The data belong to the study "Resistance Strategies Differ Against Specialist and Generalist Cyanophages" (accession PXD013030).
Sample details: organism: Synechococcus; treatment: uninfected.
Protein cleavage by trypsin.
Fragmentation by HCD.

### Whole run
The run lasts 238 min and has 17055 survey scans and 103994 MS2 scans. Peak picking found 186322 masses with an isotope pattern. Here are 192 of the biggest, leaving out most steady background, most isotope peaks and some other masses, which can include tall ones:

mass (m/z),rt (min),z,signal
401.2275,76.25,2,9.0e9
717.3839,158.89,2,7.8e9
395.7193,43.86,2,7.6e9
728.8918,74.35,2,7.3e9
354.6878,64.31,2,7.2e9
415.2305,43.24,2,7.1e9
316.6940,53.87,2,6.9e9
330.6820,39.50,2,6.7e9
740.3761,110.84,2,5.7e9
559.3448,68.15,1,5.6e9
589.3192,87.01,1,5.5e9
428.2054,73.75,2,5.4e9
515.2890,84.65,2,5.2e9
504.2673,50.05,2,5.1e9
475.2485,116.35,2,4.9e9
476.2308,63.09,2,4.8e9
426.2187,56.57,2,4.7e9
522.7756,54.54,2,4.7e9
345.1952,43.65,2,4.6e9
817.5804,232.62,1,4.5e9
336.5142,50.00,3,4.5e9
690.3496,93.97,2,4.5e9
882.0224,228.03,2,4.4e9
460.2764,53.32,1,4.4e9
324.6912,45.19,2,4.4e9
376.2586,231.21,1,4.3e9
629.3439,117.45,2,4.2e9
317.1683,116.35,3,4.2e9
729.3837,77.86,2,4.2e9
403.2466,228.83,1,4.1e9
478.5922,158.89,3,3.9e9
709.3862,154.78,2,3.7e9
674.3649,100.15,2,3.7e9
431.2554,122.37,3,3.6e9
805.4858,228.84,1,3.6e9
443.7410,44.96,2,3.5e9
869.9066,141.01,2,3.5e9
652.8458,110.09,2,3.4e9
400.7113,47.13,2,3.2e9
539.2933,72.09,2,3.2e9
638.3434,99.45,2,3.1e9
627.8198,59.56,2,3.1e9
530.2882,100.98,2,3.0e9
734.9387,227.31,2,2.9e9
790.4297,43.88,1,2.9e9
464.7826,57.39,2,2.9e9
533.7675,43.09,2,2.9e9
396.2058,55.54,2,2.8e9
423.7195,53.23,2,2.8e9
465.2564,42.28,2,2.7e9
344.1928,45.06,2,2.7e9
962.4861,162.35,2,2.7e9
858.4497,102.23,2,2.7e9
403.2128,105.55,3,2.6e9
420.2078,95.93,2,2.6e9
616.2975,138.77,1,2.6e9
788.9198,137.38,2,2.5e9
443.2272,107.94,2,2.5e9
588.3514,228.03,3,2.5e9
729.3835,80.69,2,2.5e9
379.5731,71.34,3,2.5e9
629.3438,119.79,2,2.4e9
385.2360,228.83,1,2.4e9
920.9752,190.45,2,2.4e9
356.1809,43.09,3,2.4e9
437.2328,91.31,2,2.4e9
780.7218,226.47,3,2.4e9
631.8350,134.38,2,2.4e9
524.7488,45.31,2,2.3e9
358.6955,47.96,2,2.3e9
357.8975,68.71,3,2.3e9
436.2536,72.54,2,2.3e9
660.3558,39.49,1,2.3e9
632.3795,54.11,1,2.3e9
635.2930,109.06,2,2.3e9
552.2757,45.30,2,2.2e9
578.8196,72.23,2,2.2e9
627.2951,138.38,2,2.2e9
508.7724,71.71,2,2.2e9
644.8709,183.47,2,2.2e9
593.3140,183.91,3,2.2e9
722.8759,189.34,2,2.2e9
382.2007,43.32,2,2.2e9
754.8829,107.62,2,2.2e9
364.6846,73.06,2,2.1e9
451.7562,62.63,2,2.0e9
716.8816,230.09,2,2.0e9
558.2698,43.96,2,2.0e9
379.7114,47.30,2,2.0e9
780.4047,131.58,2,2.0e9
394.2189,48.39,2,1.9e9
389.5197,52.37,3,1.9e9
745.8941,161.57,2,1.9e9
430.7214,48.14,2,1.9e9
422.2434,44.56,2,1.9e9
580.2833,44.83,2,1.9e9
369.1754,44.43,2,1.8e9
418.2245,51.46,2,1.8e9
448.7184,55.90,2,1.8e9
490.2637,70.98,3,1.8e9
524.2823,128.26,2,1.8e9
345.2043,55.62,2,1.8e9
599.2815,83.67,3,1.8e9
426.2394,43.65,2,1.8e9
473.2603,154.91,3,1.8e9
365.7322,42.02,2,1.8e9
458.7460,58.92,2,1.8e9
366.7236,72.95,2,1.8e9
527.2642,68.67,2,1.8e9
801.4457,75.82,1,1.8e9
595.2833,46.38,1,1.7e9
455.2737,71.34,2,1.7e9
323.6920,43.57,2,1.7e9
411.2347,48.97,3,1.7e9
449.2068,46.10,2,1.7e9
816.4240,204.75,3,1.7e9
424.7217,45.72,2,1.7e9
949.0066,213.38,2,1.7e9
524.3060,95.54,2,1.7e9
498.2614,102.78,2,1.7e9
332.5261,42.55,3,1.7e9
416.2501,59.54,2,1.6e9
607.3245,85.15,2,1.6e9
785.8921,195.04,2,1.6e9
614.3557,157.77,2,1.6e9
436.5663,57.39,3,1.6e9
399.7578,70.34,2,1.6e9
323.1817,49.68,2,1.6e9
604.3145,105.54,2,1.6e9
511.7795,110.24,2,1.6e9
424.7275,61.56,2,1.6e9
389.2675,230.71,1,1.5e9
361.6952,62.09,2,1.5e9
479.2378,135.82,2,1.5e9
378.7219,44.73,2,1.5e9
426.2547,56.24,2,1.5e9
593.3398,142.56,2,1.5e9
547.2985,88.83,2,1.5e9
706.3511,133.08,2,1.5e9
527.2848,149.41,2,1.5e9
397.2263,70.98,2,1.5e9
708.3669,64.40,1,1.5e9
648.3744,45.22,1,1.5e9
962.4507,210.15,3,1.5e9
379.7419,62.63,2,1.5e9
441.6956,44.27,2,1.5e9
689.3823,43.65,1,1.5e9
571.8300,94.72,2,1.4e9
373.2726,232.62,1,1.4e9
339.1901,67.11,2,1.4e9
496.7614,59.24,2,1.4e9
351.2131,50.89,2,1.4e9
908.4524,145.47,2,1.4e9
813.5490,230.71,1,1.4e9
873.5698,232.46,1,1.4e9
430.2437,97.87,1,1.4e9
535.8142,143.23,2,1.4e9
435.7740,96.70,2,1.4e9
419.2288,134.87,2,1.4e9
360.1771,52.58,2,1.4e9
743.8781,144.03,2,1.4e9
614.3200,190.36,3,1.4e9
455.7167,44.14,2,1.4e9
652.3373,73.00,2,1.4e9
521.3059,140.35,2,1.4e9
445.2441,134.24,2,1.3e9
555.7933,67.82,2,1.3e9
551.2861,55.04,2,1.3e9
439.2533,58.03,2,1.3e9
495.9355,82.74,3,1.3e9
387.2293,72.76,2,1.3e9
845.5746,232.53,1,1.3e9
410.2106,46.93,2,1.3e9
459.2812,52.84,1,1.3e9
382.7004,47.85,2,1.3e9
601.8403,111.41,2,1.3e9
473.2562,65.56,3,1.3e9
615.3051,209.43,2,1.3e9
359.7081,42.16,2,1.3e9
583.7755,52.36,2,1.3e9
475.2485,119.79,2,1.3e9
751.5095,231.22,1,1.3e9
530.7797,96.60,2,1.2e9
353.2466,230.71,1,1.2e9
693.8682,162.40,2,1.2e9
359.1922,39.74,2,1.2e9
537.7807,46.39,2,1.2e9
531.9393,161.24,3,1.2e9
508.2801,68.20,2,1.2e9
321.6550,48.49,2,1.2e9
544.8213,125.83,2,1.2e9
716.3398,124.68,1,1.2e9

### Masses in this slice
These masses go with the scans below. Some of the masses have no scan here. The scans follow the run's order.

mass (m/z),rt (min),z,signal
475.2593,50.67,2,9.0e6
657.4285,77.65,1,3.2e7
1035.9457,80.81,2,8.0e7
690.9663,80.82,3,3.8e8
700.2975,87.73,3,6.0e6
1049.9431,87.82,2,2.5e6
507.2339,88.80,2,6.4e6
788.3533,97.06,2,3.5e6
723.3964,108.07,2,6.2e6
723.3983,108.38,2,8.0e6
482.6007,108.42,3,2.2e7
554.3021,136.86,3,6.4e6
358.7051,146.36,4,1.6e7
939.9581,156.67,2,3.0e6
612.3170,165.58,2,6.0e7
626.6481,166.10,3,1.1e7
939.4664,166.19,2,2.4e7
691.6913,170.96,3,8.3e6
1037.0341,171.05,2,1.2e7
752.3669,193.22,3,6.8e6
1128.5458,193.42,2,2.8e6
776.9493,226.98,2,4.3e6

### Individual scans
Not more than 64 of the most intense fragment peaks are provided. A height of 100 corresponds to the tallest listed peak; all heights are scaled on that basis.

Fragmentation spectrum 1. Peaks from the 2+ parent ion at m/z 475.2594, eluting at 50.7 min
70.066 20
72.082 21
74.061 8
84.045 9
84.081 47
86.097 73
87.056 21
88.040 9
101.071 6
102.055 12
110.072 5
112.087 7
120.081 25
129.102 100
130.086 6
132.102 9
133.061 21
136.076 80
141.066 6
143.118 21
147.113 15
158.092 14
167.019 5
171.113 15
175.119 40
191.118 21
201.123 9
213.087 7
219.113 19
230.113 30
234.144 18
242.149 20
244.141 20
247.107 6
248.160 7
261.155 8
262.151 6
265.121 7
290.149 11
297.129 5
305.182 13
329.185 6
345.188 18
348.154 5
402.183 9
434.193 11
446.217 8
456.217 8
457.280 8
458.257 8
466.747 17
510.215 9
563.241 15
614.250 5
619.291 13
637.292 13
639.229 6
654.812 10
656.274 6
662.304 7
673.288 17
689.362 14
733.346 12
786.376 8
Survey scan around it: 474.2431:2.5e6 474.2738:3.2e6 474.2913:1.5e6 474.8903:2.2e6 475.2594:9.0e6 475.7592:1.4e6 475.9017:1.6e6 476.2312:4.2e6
Fragment ions: no assignments
Best hit: no reliable match

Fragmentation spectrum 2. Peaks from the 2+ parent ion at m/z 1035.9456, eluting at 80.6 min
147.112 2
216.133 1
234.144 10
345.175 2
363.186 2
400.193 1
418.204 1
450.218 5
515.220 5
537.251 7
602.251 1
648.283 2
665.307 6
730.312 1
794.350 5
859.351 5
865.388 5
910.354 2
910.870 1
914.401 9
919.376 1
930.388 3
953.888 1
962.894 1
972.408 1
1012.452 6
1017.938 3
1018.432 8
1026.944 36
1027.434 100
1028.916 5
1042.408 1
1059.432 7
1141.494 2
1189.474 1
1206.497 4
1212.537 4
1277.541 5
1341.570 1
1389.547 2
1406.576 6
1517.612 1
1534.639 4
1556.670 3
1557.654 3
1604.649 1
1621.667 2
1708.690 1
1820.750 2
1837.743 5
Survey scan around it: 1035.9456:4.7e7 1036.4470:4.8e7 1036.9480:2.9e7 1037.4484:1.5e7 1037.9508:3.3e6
Fragment ions: 147.112 [y1 +K], 234.144 [y2 +S], 363.186 [y3 +E], 450.218 [y4 +S], 537.251 [y5 +S], 665.307 [y6 +Q], 794.350 [y7 +E], 865.388 [y8 +A], 1012.452 [y9 +F], 1141.494 [y10 +E], 1212.537 [y11 +A], 1341.570 [y12 +E], 1556.670 [y15 +SGA], 914.401 [y17 2+ +RD], 400.193 [b3 +QDR], 515.220 [b4 +D], 602.251 [b5 +S], 730.312 [b7 +GA], 859.351 [b8 +E], 930.388 [b9 +A], 1059.432 [b10 +E], 1206.497 [b11 +F], 1277.541 [b12 +A], 1406.576 [b13 +E], 1534.639 [b14 +Q], 1621.667 [b15 +S], 1708.690 [b16 +S], 1837.743 [b17 +E], 919.376 [b17 2+], 962.894 [b18 2+ +S], 216.133 [y2-H2O], 345.175 [y3-H2O], 648.283 [y6-NH3], 1042.408 [b10-NH3], 1189.474 [b11-NH3], 1389.547 [b13-NH3], 1517.612 [b14-NH3], 1604.649 [b15-NH3], 910.870 [b17-NH3 2+], 953.888 [b18-H2O 2+], 1026.944 [precursor-H2O 2+], 1027.434 [precursor-NH3 2+]
Best hit: QDRDSGAEAEFAEQSSESK
Probability: 0.99

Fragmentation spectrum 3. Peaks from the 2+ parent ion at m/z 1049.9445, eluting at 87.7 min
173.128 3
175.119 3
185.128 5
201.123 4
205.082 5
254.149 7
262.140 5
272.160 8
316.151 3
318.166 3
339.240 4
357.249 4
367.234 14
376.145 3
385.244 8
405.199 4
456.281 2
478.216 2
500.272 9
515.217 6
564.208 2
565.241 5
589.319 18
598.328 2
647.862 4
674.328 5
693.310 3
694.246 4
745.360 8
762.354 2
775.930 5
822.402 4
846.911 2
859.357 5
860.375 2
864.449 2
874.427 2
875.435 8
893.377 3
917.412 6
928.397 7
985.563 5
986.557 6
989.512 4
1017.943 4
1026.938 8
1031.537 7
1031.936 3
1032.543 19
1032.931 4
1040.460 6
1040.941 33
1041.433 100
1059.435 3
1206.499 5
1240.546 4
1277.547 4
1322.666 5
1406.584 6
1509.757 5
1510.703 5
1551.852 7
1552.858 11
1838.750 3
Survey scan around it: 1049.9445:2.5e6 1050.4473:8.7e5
Against scan 2, this peptide measures about 28.00 Da heavier. The peaks in common include that scan's b4, b8, b10, b11, b12 and b13. Shifted by that mass: that scan's y2 to 262.140, y4 to 478.216, y5 to 565.241, y6 to 693.310, y8 to 893.377.
Fragment ions: 262.140 [y2 +S[Formyl]K], 478.216 [y4 +SE], 565.241 [y5 +S], 693.310 [y6 +Q], 893.377 [y8 +AE], 1040.460 [y9 +F], 1240.546 [y11 +AE], 928.397 [y17 2+], 515.217 [b4], 859.357 [b8], 1059.435 [b10 +AE], 1206.499 [b11 +F], 1277.547 [b12 +A], 1406.584 [b13 +E], 1838.750 [y17-NH3], 1040.941 [precursor-H2O 2+], 1041.433 [precursor-NH3 2+]
Best hit: QDRDSGAEAEFAEQSSES[Formyl]K
Probability: 0.85

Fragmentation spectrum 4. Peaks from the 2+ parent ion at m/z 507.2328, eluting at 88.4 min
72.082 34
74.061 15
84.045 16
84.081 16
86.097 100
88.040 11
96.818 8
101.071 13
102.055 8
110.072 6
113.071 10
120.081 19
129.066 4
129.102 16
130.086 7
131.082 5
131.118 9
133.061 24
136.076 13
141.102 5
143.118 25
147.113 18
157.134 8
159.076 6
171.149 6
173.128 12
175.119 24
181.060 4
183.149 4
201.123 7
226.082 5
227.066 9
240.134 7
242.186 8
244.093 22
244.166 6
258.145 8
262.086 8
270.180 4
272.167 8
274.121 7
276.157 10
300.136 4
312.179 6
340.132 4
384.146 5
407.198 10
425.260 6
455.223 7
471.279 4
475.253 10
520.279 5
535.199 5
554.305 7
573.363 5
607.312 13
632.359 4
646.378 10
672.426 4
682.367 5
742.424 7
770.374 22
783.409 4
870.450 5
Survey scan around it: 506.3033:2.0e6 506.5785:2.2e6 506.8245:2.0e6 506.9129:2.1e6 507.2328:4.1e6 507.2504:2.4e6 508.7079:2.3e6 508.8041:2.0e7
Fragment ions: 147.113 [y1 +K], 276.157 [y2 +E], 407.198 [y3 +M], 520.279 [y4 +L], 607.312 [y5 +S], 770.374 [y6 +Y], 244.093 [b2 +DQ], 129.102 [y1-H2O], 130.086 [y1-NH3], 258.145 [y2-H2O], 226.082 [b2-H2O], 227.066 [b2-NH3], 88.040 [a1], 84.045 [imm E-H2O], 84.081 [imm K-NH3], 86.097 [imm L/I], 101.071 [imm Q], 102.055 [imm E], 136.076 [imm Y]
Best hit: DQYSLMEK
Probability: 0.99
Likely co-fragmented peptide: LC[Carbamidomethyl]NM[Oxidation]ISTQELHR/3 at m/z 506.58, with 175.119 [y1], 274.121 [b2], 312.179 [y2], 425.260 [y3], 535.199 [b4], 554.305 [y4], 682.367 [y5], 783.409 [y6]

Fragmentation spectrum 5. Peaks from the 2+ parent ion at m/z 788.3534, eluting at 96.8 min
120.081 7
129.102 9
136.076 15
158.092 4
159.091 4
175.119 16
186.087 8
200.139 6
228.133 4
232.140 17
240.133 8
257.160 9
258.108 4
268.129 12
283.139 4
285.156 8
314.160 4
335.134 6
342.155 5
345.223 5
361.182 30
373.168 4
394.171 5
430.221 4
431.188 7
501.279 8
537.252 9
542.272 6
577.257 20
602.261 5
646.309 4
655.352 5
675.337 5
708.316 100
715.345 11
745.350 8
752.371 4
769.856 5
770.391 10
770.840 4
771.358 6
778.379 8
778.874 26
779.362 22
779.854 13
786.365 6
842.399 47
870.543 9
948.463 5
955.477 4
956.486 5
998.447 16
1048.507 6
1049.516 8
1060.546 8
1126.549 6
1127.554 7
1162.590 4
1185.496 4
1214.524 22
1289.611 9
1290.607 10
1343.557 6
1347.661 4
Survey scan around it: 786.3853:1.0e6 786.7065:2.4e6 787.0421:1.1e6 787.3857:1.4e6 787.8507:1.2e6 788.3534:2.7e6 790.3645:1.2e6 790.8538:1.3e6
Fragment ions: 175.119 [y1 +R], 232.140 [y2 +G], 361.182 [y3 +E], 577.257 [y5 +TD], 537.252 [y10 2+], 373.168 [b2 +WW], 786.365 [b6], 998.447 [b8 +PD], 1214.524 [b10 +TD], 1343.557 [b11 +E], 158.092 [y1-NH3], 258.108 [int. EAG], 159.091 [imm W]
Best hit: WWEAGRPDTDEGR picked at isotope +1
Probability: 0.99

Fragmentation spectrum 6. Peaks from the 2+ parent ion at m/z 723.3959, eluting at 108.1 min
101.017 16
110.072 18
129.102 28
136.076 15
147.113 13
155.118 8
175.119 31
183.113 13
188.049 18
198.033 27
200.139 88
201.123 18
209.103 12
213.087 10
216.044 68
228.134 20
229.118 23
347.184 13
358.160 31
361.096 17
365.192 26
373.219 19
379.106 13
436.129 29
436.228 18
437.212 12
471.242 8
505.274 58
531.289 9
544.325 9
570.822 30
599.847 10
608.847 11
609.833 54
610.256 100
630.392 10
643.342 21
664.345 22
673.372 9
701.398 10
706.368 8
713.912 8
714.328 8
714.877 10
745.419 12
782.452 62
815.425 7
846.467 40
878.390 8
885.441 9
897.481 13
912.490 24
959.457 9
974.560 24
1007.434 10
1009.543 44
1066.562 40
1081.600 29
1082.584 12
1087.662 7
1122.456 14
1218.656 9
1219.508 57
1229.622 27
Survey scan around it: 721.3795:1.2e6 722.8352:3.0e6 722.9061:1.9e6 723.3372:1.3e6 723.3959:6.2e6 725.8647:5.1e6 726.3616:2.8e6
Fragment ions: 175.119 [y1 +R], 373.219 [y3 +PT], 782.452 [y7], 897.481 [y8 +D], 1081.600 [y10 +AL], 1218.656 [y11 +H], 609.833 [y11 2+], 228.134 [b2 +NI], 365.192 [b3 +H], 436.228 [b4 +A], 664.345 [b6 +LD], 347.184 [b3-H2O], 200.139 [a2], 714.877 [precursor-NH3 2+], 437.212 [int. HALD], 110.072 [imm H]
Best hit: NIHALDPQAIPTR
Probability: 0.99

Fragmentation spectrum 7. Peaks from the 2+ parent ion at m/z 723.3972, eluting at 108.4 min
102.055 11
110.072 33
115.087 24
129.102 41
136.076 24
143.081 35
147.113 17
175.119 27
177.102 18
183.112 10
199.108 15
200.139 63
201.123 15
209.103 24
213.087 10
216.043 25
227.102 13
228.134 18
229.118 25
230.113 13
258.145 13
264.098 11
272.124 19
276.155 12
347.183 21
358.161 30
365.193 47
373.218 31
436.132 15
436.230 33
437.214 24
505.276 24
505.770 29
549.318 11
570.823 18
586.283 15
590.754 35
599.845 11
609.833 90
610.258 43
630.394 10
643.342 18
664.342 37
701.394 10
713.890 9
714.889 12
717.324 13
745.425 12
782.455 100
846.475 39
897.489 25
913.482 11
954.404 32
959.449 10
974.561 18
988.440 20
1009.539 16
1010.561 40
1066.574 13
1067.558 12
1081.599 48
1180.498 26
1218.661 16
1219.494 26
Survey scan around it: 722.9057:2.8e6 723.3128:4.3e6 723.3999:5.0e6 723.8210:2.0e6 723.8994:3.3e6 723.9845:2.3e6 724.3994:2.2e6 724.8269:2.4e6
Same precursor as scan 6 and at about the same time. The peaks in common include that scan's b6, y1, y3, y7, y8, y10, y11 and y11 2+.
Fragment ions: 175.119 [y1 +R], 373.218 [y3 +PT], 782.455 [y7], 897.489 [y8 +D], 1010.561 [y9 +L], 1081.599 [y10 +A], 1218.661 [y11 +H], 609.833 [y11 2+], 228.134 [b2 +NI], 365.193 [b3 +H], 436.230 [b4 +A], 549.318 [b5 +L], 664.342 [b6 +D], 347.183 [b3-H2O], 200.139 [a2], 714.889 [precursor-NH3 2+], 199.108 [int. PT], 201.123 [int. LD-CO], 209.103 [int. HA], 213.087 [int. DP], 229.118 [int. LD], 437.214 [int. HALD], 110.072 [imm H]
Best hit: NIHALDPQAIPTR
Probability: 0.99

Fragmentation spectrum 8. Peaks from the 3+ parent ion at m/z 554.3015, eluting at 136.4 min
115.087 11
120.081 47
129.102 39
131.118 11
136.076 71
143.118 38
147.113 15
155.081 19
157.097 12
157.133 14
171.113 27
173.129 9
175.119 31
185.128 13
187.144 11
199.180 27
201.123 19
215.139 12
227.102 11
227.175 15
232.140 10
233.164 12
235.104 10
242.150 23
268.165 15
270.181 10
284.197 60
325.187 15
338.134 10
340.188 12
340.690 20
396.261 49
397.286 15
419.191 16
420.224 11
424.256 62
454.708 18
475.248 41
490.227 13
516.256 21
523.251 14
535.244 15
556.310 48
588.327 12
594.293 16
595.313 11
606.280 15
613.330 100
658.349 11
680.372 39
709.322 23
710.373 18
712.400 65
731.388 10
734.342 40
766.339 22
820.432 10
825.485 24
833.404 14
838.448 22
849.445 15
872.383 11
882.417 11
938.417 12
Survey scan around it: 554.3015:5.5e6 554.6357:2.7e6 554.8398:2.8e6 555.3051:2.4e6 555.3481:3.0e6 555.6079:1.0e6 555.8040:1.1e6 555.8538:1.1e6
Fragment ions: 147.113 [y1 +K], 680.372 [y6], 340.690 [y6 2+], 838.448 [y8 +GT], 242.150 [b2 +LQ], 710.373 [b6], 129.102 [y1-H2O], 820.432 [y8-H2O], 588.327 [y11-H2O 2+]
Best hit: LQEPELLGTPADHLK
Probability: 0.90
Likely co-fragmented peptide: GLLLVGPPGTGK/2 at m/z 554.84, with 171.113 [b2], 284.197 [b3], 556.310 [y6], 613.330 [y7], 712.400 [y8], 825.485 [y9]

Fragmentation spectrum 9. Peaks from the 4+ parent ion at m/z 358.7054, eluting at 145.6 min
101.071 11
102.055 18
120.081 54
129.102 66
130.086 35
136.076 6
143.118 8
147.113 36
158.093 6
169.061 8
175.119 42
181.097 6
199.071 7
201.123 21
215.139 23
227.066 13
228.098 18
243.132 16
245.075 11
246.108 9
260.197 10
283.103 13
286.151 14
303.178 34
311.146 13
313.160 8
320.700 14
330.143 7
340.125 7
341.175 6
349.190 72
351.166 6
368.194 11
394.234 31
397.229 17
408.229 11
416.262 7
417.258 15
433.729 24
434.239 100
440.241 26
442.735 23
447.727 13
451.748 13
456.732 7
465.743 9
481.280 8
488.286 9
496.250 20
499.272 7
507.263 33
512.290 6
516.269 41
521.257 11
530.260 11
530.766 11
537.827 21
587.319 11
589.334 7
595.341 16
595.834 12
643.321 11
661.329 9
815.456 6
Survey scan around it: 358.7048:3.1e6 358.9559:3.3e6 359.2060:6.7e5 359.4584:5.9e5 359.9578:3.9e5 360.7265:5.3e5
Fragment ions: no assignments
Best hit: unknown

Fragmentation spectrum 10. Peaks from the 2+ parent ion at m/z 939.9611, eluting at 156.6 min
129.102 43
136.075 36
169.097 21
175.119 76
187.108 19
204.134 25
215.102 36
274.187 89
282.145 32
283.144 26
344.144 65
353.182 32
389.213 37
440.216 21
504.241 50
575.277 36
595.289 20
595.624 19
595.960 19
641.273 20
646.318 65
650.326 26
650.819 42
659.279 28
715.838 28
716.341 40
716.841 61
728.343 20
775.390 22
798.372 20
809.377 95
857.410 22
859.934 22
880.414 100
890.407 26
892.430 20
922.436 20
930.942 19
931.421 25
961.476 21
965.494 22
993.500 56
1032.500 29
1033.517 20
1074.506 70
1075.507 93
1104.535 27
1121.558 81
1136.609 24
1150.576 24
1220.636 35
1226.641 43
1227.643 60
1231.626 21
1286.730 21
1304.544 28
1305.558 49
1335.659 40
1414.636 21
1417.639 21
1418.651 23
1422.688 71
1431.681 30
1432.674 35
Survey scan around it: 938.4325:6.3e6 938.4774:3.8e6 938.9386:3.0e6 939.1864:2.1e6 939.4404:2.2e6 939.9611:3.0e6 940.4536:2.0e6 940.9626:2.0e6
Fragment ions: 175.119 [y1 +R], 274.187 [y2 +V], 389.213 [y3 +D], 504.241 [y4 +N[Deamidated]], 575.277 [y5 +A], 646.318 [y6 +A], 809.377 [y7 +Y], 880.414 [y8 +A], 993.500 [y9 +L], 1121.558 [y10 +Q], 1220.636 [y11 +V], 1335.659 [y12 +D], 1422.688 [y13 +S], 215.102 [b2 +VD], 344.144 [b3 +E], 659.279 [b6 +LSD], 1104.535 [y10-NH3], 641.273 [b6-H2O], 187.108 [a2], 930.942 [precursor-H2O 2+], 136.075 [imm Y]
Best hit: VDELSDVQLAYAAN[Deamidated]DVR
Probability: 0.99

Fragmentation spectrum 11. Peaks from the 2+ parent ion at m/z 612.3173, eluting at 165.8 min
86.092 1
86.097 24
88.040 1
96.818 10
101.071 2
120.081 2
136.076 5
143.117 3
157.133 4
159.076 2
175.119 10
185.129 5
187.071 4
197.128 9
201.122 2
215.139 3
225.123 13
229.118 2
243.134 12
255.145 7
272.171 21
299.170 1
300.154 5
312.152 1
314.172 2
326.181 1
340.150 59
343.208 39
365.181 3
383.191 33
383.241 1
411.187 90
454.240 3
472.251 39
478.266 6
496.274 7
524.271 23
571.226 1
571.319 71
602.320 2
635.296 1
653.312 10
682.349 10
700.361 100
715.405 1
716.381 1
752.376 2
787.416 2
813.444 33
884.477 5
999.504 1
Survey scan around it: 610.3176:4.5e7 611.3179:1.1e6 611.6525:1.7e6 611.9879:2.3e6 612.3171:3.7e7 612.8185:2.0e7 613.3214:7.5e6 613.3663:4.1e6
Fragment ions: no assignments
Best hit: not identified

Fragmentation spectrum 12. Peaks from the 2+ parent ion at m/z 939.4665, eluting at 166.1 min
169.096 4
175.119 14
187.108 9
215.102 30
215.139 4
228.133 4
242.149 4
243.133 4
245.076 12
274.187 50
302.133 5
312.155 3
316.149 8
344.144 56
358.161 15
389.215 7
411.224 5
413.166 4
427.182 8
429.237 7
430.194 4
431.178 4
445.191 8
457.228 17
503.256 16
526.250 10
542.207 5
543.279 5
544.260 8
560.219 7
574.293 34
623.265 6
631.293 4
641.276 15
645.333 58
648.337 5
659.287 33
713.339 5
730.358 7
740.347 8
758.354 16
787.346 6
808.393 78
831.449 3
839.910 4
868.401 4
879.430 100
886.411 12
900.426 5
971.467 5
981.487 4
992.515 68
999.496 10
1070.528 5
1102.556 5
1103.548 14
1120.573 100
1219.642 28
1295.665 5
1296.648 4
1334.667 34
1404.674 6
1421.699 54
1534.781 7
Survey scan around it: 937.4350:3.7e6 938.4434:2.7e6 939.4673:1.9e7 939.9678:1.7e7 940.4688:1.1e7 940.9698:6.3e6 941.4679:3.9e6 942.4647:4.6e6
Against scan 10, this peptide measures about 0.99 Da lighter. Shared peaks include that scan's b2, b3, b6, y1, y2 and y3. Moved by the same mass: that scan's y4 to 503.256, y5 to 574.293, y6 to 645.333, y7 to 808.393, y8 to 879.430.
Fragment ions: 175.119 [y1 +R], 274.187 [y2 +V], 389.215 [y3 +D], 503.256 [y4 +N], 574.293 [y5 +A], 645.333 [y6 +A], 808.393 [y7 +Y], 879.430 [y8 +A], 992.515 [y9 +L], 1120.573 [y10 +Q], 1219.642 [y11 +V], 1334.667 [y12 +D], 1421.699 [y13 +S], 1534.781 [y14 +L], 215.102 [b2 +VD], 344.144 [b3 +E], 457.228 [b4 +L], 544.260 [b5 +S], 659.287 [b6 +D], 758.354 [b7 +V], 886.411 [b8 +Q], 999.496 [b9 +L], 1070.528 [b10 +A], 1102.556 [y10-H2O], 1103.548 [y10-NH3], 1404.674 [y13-NH3], 526.250 [b5-H2O], 641.276 [b6-H2O], 740.347 [b7-H2O], 868.401 [b8-H2O], 981.487 [b9-H2O], 187.108 [a2], 316.149 [a3], 429.237 [a4], 631.293 [a6], 730.358 [a7], 215.139 [int. EL-CO], 228.133 [int. VQ], 242.149 [int. QL], 243.133 [int. EL], 245.076 [int. DE], 302.133 [int. SDV], 358.161 [int. DEL], 430.194 [int. SDVQ], 445.191 [int. DELS]
Best hit: VDELSDVQLAYAANDVR
Probability: 0.99

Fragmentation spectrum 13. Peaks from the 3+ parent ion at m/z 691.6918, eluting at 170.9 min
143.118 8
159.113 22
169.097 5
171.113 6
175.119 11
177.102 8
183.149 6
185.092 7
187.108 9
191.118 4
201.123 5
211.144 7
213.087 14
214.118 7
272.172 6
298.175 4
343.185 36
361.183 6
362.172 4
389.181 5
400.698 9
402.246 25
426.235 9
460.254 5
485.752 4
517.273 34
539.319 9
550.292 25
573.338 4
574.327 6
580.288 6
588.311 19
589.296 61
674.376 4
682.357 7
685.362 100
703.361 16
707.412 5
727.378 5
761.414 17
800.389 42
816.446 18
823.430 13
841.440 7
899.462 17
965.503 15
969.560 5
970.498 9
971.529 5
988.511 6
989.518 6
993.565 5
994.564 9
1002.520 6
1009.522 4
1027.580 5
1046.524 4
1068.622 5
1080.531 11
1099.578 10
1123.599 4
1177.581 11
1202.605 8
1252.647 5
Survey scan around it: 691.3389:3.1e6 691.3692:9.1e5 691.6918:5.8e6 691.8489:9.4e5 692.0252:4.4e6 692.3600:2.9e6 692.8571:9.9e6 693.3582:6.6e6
Fragment ions: 175.119 [y1 +R], 402.246 [y4 +GVA], 517.273 [y5 +N[Deamidated]], 588.311 [y6 +A], 685.362 [y7 +P], 343.185 [y7 2+], 800.389 [y8 +D], 400.698 [y8 2+], 899.462 [y9 +V], 1046.524 [y10 +F], 187.108 [b2 +SV], 169.097 [b2-H2O], 707.412 [b7-H2O], 1009.522 [b11-H2O], 159.113 [a2], 143.118 [int. LG-CO], 171.113 [int. LG], 183.149 [int. PL-CO], 185.092 [int. DP-CO], 201.123 [int. LS], 211.144 [int. PL], 213.087 [int. DP], 298.175 [int. PLS], 362.172 [int. FVD], 426.235 [int. PLSQ], 539.319 [int. PLSQL]
Best hit: SVPLSQLGTGSFVDPAN[Deamidated]GVAR
Probability: 0.90

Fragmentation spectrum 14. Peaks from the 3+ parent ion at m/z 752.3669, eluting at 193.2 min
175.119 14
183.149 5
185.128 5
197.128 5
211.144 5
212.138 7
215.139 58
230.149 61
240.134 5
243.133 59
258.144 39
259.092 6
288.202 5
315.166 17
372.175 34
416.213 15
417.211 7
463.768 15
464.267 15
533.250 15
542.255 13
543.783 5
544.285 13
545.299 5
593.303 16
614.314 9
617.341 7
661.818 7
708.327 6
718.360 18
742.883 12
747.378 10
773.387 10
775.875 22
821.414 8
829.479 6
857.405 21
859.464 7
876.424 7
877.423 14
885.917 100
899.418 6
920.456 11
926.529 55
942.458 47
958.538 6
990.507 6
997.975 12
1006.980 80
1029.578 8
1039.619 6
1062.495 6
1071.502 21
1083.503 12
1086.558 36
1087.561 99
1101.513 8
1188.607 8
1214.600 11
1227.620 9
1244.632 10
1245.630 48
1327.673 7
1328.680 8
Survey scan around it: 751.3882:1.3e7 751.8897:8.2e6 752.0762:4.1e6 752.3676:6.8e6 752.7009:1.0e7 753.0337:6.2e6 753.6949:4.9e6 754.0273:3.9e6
Fragment ions: 175.119 [y1 +R], 593.303 [y5], 708.327 [y6 +D], 821.414 [y7 +L], 533.250 [y9 2+ +ED], 661.818 [y11 2+ +TR], 718.360 [y12 2+ +L], 775.875 [y13 2+ +D], 857.405 [y14 2+ +Y], 885.917 [y15 2+ +G], 942.458 [y16 2+ +L], 1006.980 [y17 2+ +E], 1071.502 [y18 2+ +E], 243.133 [b2 +LE], 372.175 [b3 +E], 997.975 [y17-H2O 2+], 1062.495 [y18-H2O 2+], 215.139 [a2], 259.092 [int. EE]
Best hit: LEELGYDLTREDLDEAFAR
Probability: 0.99

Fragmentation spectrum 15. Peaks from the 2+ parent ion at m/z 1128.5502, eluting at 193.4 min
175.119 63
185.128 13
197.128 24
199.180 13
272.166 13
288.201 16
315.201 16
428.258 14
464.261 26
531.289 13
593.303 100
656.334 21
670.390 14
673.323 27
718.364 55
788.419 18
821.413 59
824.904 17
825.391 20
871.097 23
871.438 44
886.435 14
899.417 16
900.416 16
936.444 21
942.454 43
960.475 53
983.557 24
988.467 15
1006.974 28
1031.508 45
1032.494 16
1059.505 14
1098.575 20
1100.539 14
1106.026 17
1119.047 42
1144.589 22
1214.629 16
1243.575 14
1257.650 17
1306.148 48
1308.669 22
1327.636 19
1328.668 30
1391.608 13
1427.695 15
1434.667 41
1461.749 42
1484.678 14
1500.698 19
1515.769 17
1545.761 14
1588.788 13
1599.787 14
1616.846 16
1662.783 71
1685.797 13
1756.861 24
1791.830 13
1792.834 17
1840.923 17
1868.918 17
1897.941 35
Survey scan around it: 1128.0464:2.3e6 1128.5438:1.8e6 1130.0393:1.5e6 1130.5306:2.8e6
Fragment ions: 175.119 [y1 +R], 464.261 [y4 +AFA], 593.303 [y5 +E], 821.413 [y7 +LD], 936.444 [y8 +D], 718.364 [y12 2+], 942.454 [y16 2+], 1006.974 [y17 2+ +E], 1434.667 [b12], 1662.783 [b14 +LD], 1791.830 [b15 +E], 1119.047 [precursor-H2O 2+], 1792.834 [b15 M+1]
Best hit: LEELGYDLTREDLDEAFAR picked at isotope +1
Probability: 0.90

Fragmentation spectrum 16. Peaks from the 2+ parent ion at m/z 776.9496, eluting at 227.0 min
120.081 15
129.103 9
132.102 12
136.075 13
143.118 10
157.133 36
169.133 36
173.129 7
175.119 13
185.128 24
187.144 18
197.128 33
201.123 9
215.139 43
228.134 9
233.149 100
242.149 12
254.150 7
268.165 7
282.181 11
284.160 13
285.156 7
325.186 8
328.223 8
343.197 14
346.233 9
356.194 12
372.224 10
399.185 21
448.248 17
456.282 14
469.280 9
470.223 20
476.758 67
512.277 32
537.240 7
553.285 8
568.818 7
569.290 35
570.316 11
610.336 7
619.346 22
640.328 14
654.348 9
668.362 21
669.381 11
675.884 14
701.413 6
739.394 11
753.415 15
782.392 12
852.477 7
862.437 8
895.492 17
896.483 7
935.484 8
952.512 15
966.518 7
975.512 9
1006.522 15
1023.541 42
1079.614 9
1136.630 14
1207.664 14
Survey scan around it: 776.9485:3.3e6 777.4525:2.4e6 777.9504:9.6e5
Fragment ions: 132.102 [y1 +L], 233.149 [y2 +T], 346.233 [y3 +L], 701.413 [y7], 185.128 [b2 +AI], 282.181 [b3 +P], 654.348 [b7], 753.415 [b8 +V], 852.477 [b9 +V], 966.518 [b10 +N], 1079.614 [b11 +L], 1136.630 [b12 +G], 1207.664 [b13 +A], 215.139 [y2-H2O], 328.223 [y3-H2O], 456.282 [y5-H2O], 157.133 [a2], 242.149 [int. LGA], 284.160 [int. PVS], 285.156 [int. NLG], 343.197 [int. GALT], 356.194 [int. NLGA], 399.185 [int. PVSD], 470.223 [int. PVSDA], 569.290 [int. PVSDAV]
Best hit: AIPVSDAVVNLGALTL
Probability: 0.99

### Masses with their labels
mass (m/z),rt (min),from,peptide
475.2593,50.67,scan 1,unassigned
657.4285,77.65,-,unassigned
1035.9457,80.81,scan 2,QDRDSGAEAEFAEQSSESK
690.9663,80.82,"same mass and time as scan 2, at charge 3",QDRDSGAEAEFAEQSSESK
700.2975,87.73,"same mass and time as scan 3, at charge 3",QDRDSGAEAEFAEQSSES[Formyl]K
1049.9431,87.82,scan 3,QDRDSGAEAEFAEQSSES[Formyl]K
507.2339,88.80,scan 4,DQYSLMEK
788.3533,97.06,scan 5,WWEAGRPDTDEGR picked at isotope +1
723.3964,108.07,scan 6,NIHALDPQAIPTR
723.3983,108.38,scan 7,NIHALDPQAIPTR
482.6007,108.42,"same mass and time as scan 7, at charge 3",NIHALDPQAIPTR
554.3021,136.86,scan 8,LQEPELLGTPADHLK
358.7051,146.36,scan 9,unassigned
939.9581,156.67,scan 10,VDELSDVQLAYAAN[Deamidated]DVR
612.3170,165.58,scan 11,unassigned
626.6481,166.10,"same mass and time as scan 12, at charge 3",VDELSDVQLAYAANDVR
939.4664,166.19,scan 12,VDELSDVQLAYAANDVR
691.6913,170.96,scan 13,SVPLSQLGTGSFVDPAN[Deamidated]GVAR
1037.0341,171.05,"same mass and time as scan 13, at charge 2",SVPLSQLGTGSFVDPAN[Deamidated]GVAR
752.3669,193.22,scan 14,LEELGYDLTREDLDEAFAR
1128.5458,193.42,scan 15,LEELGYDLTREDLDEAFAR picked at isotope +1
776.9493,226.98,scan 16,AIPVSDAVVNLGALTL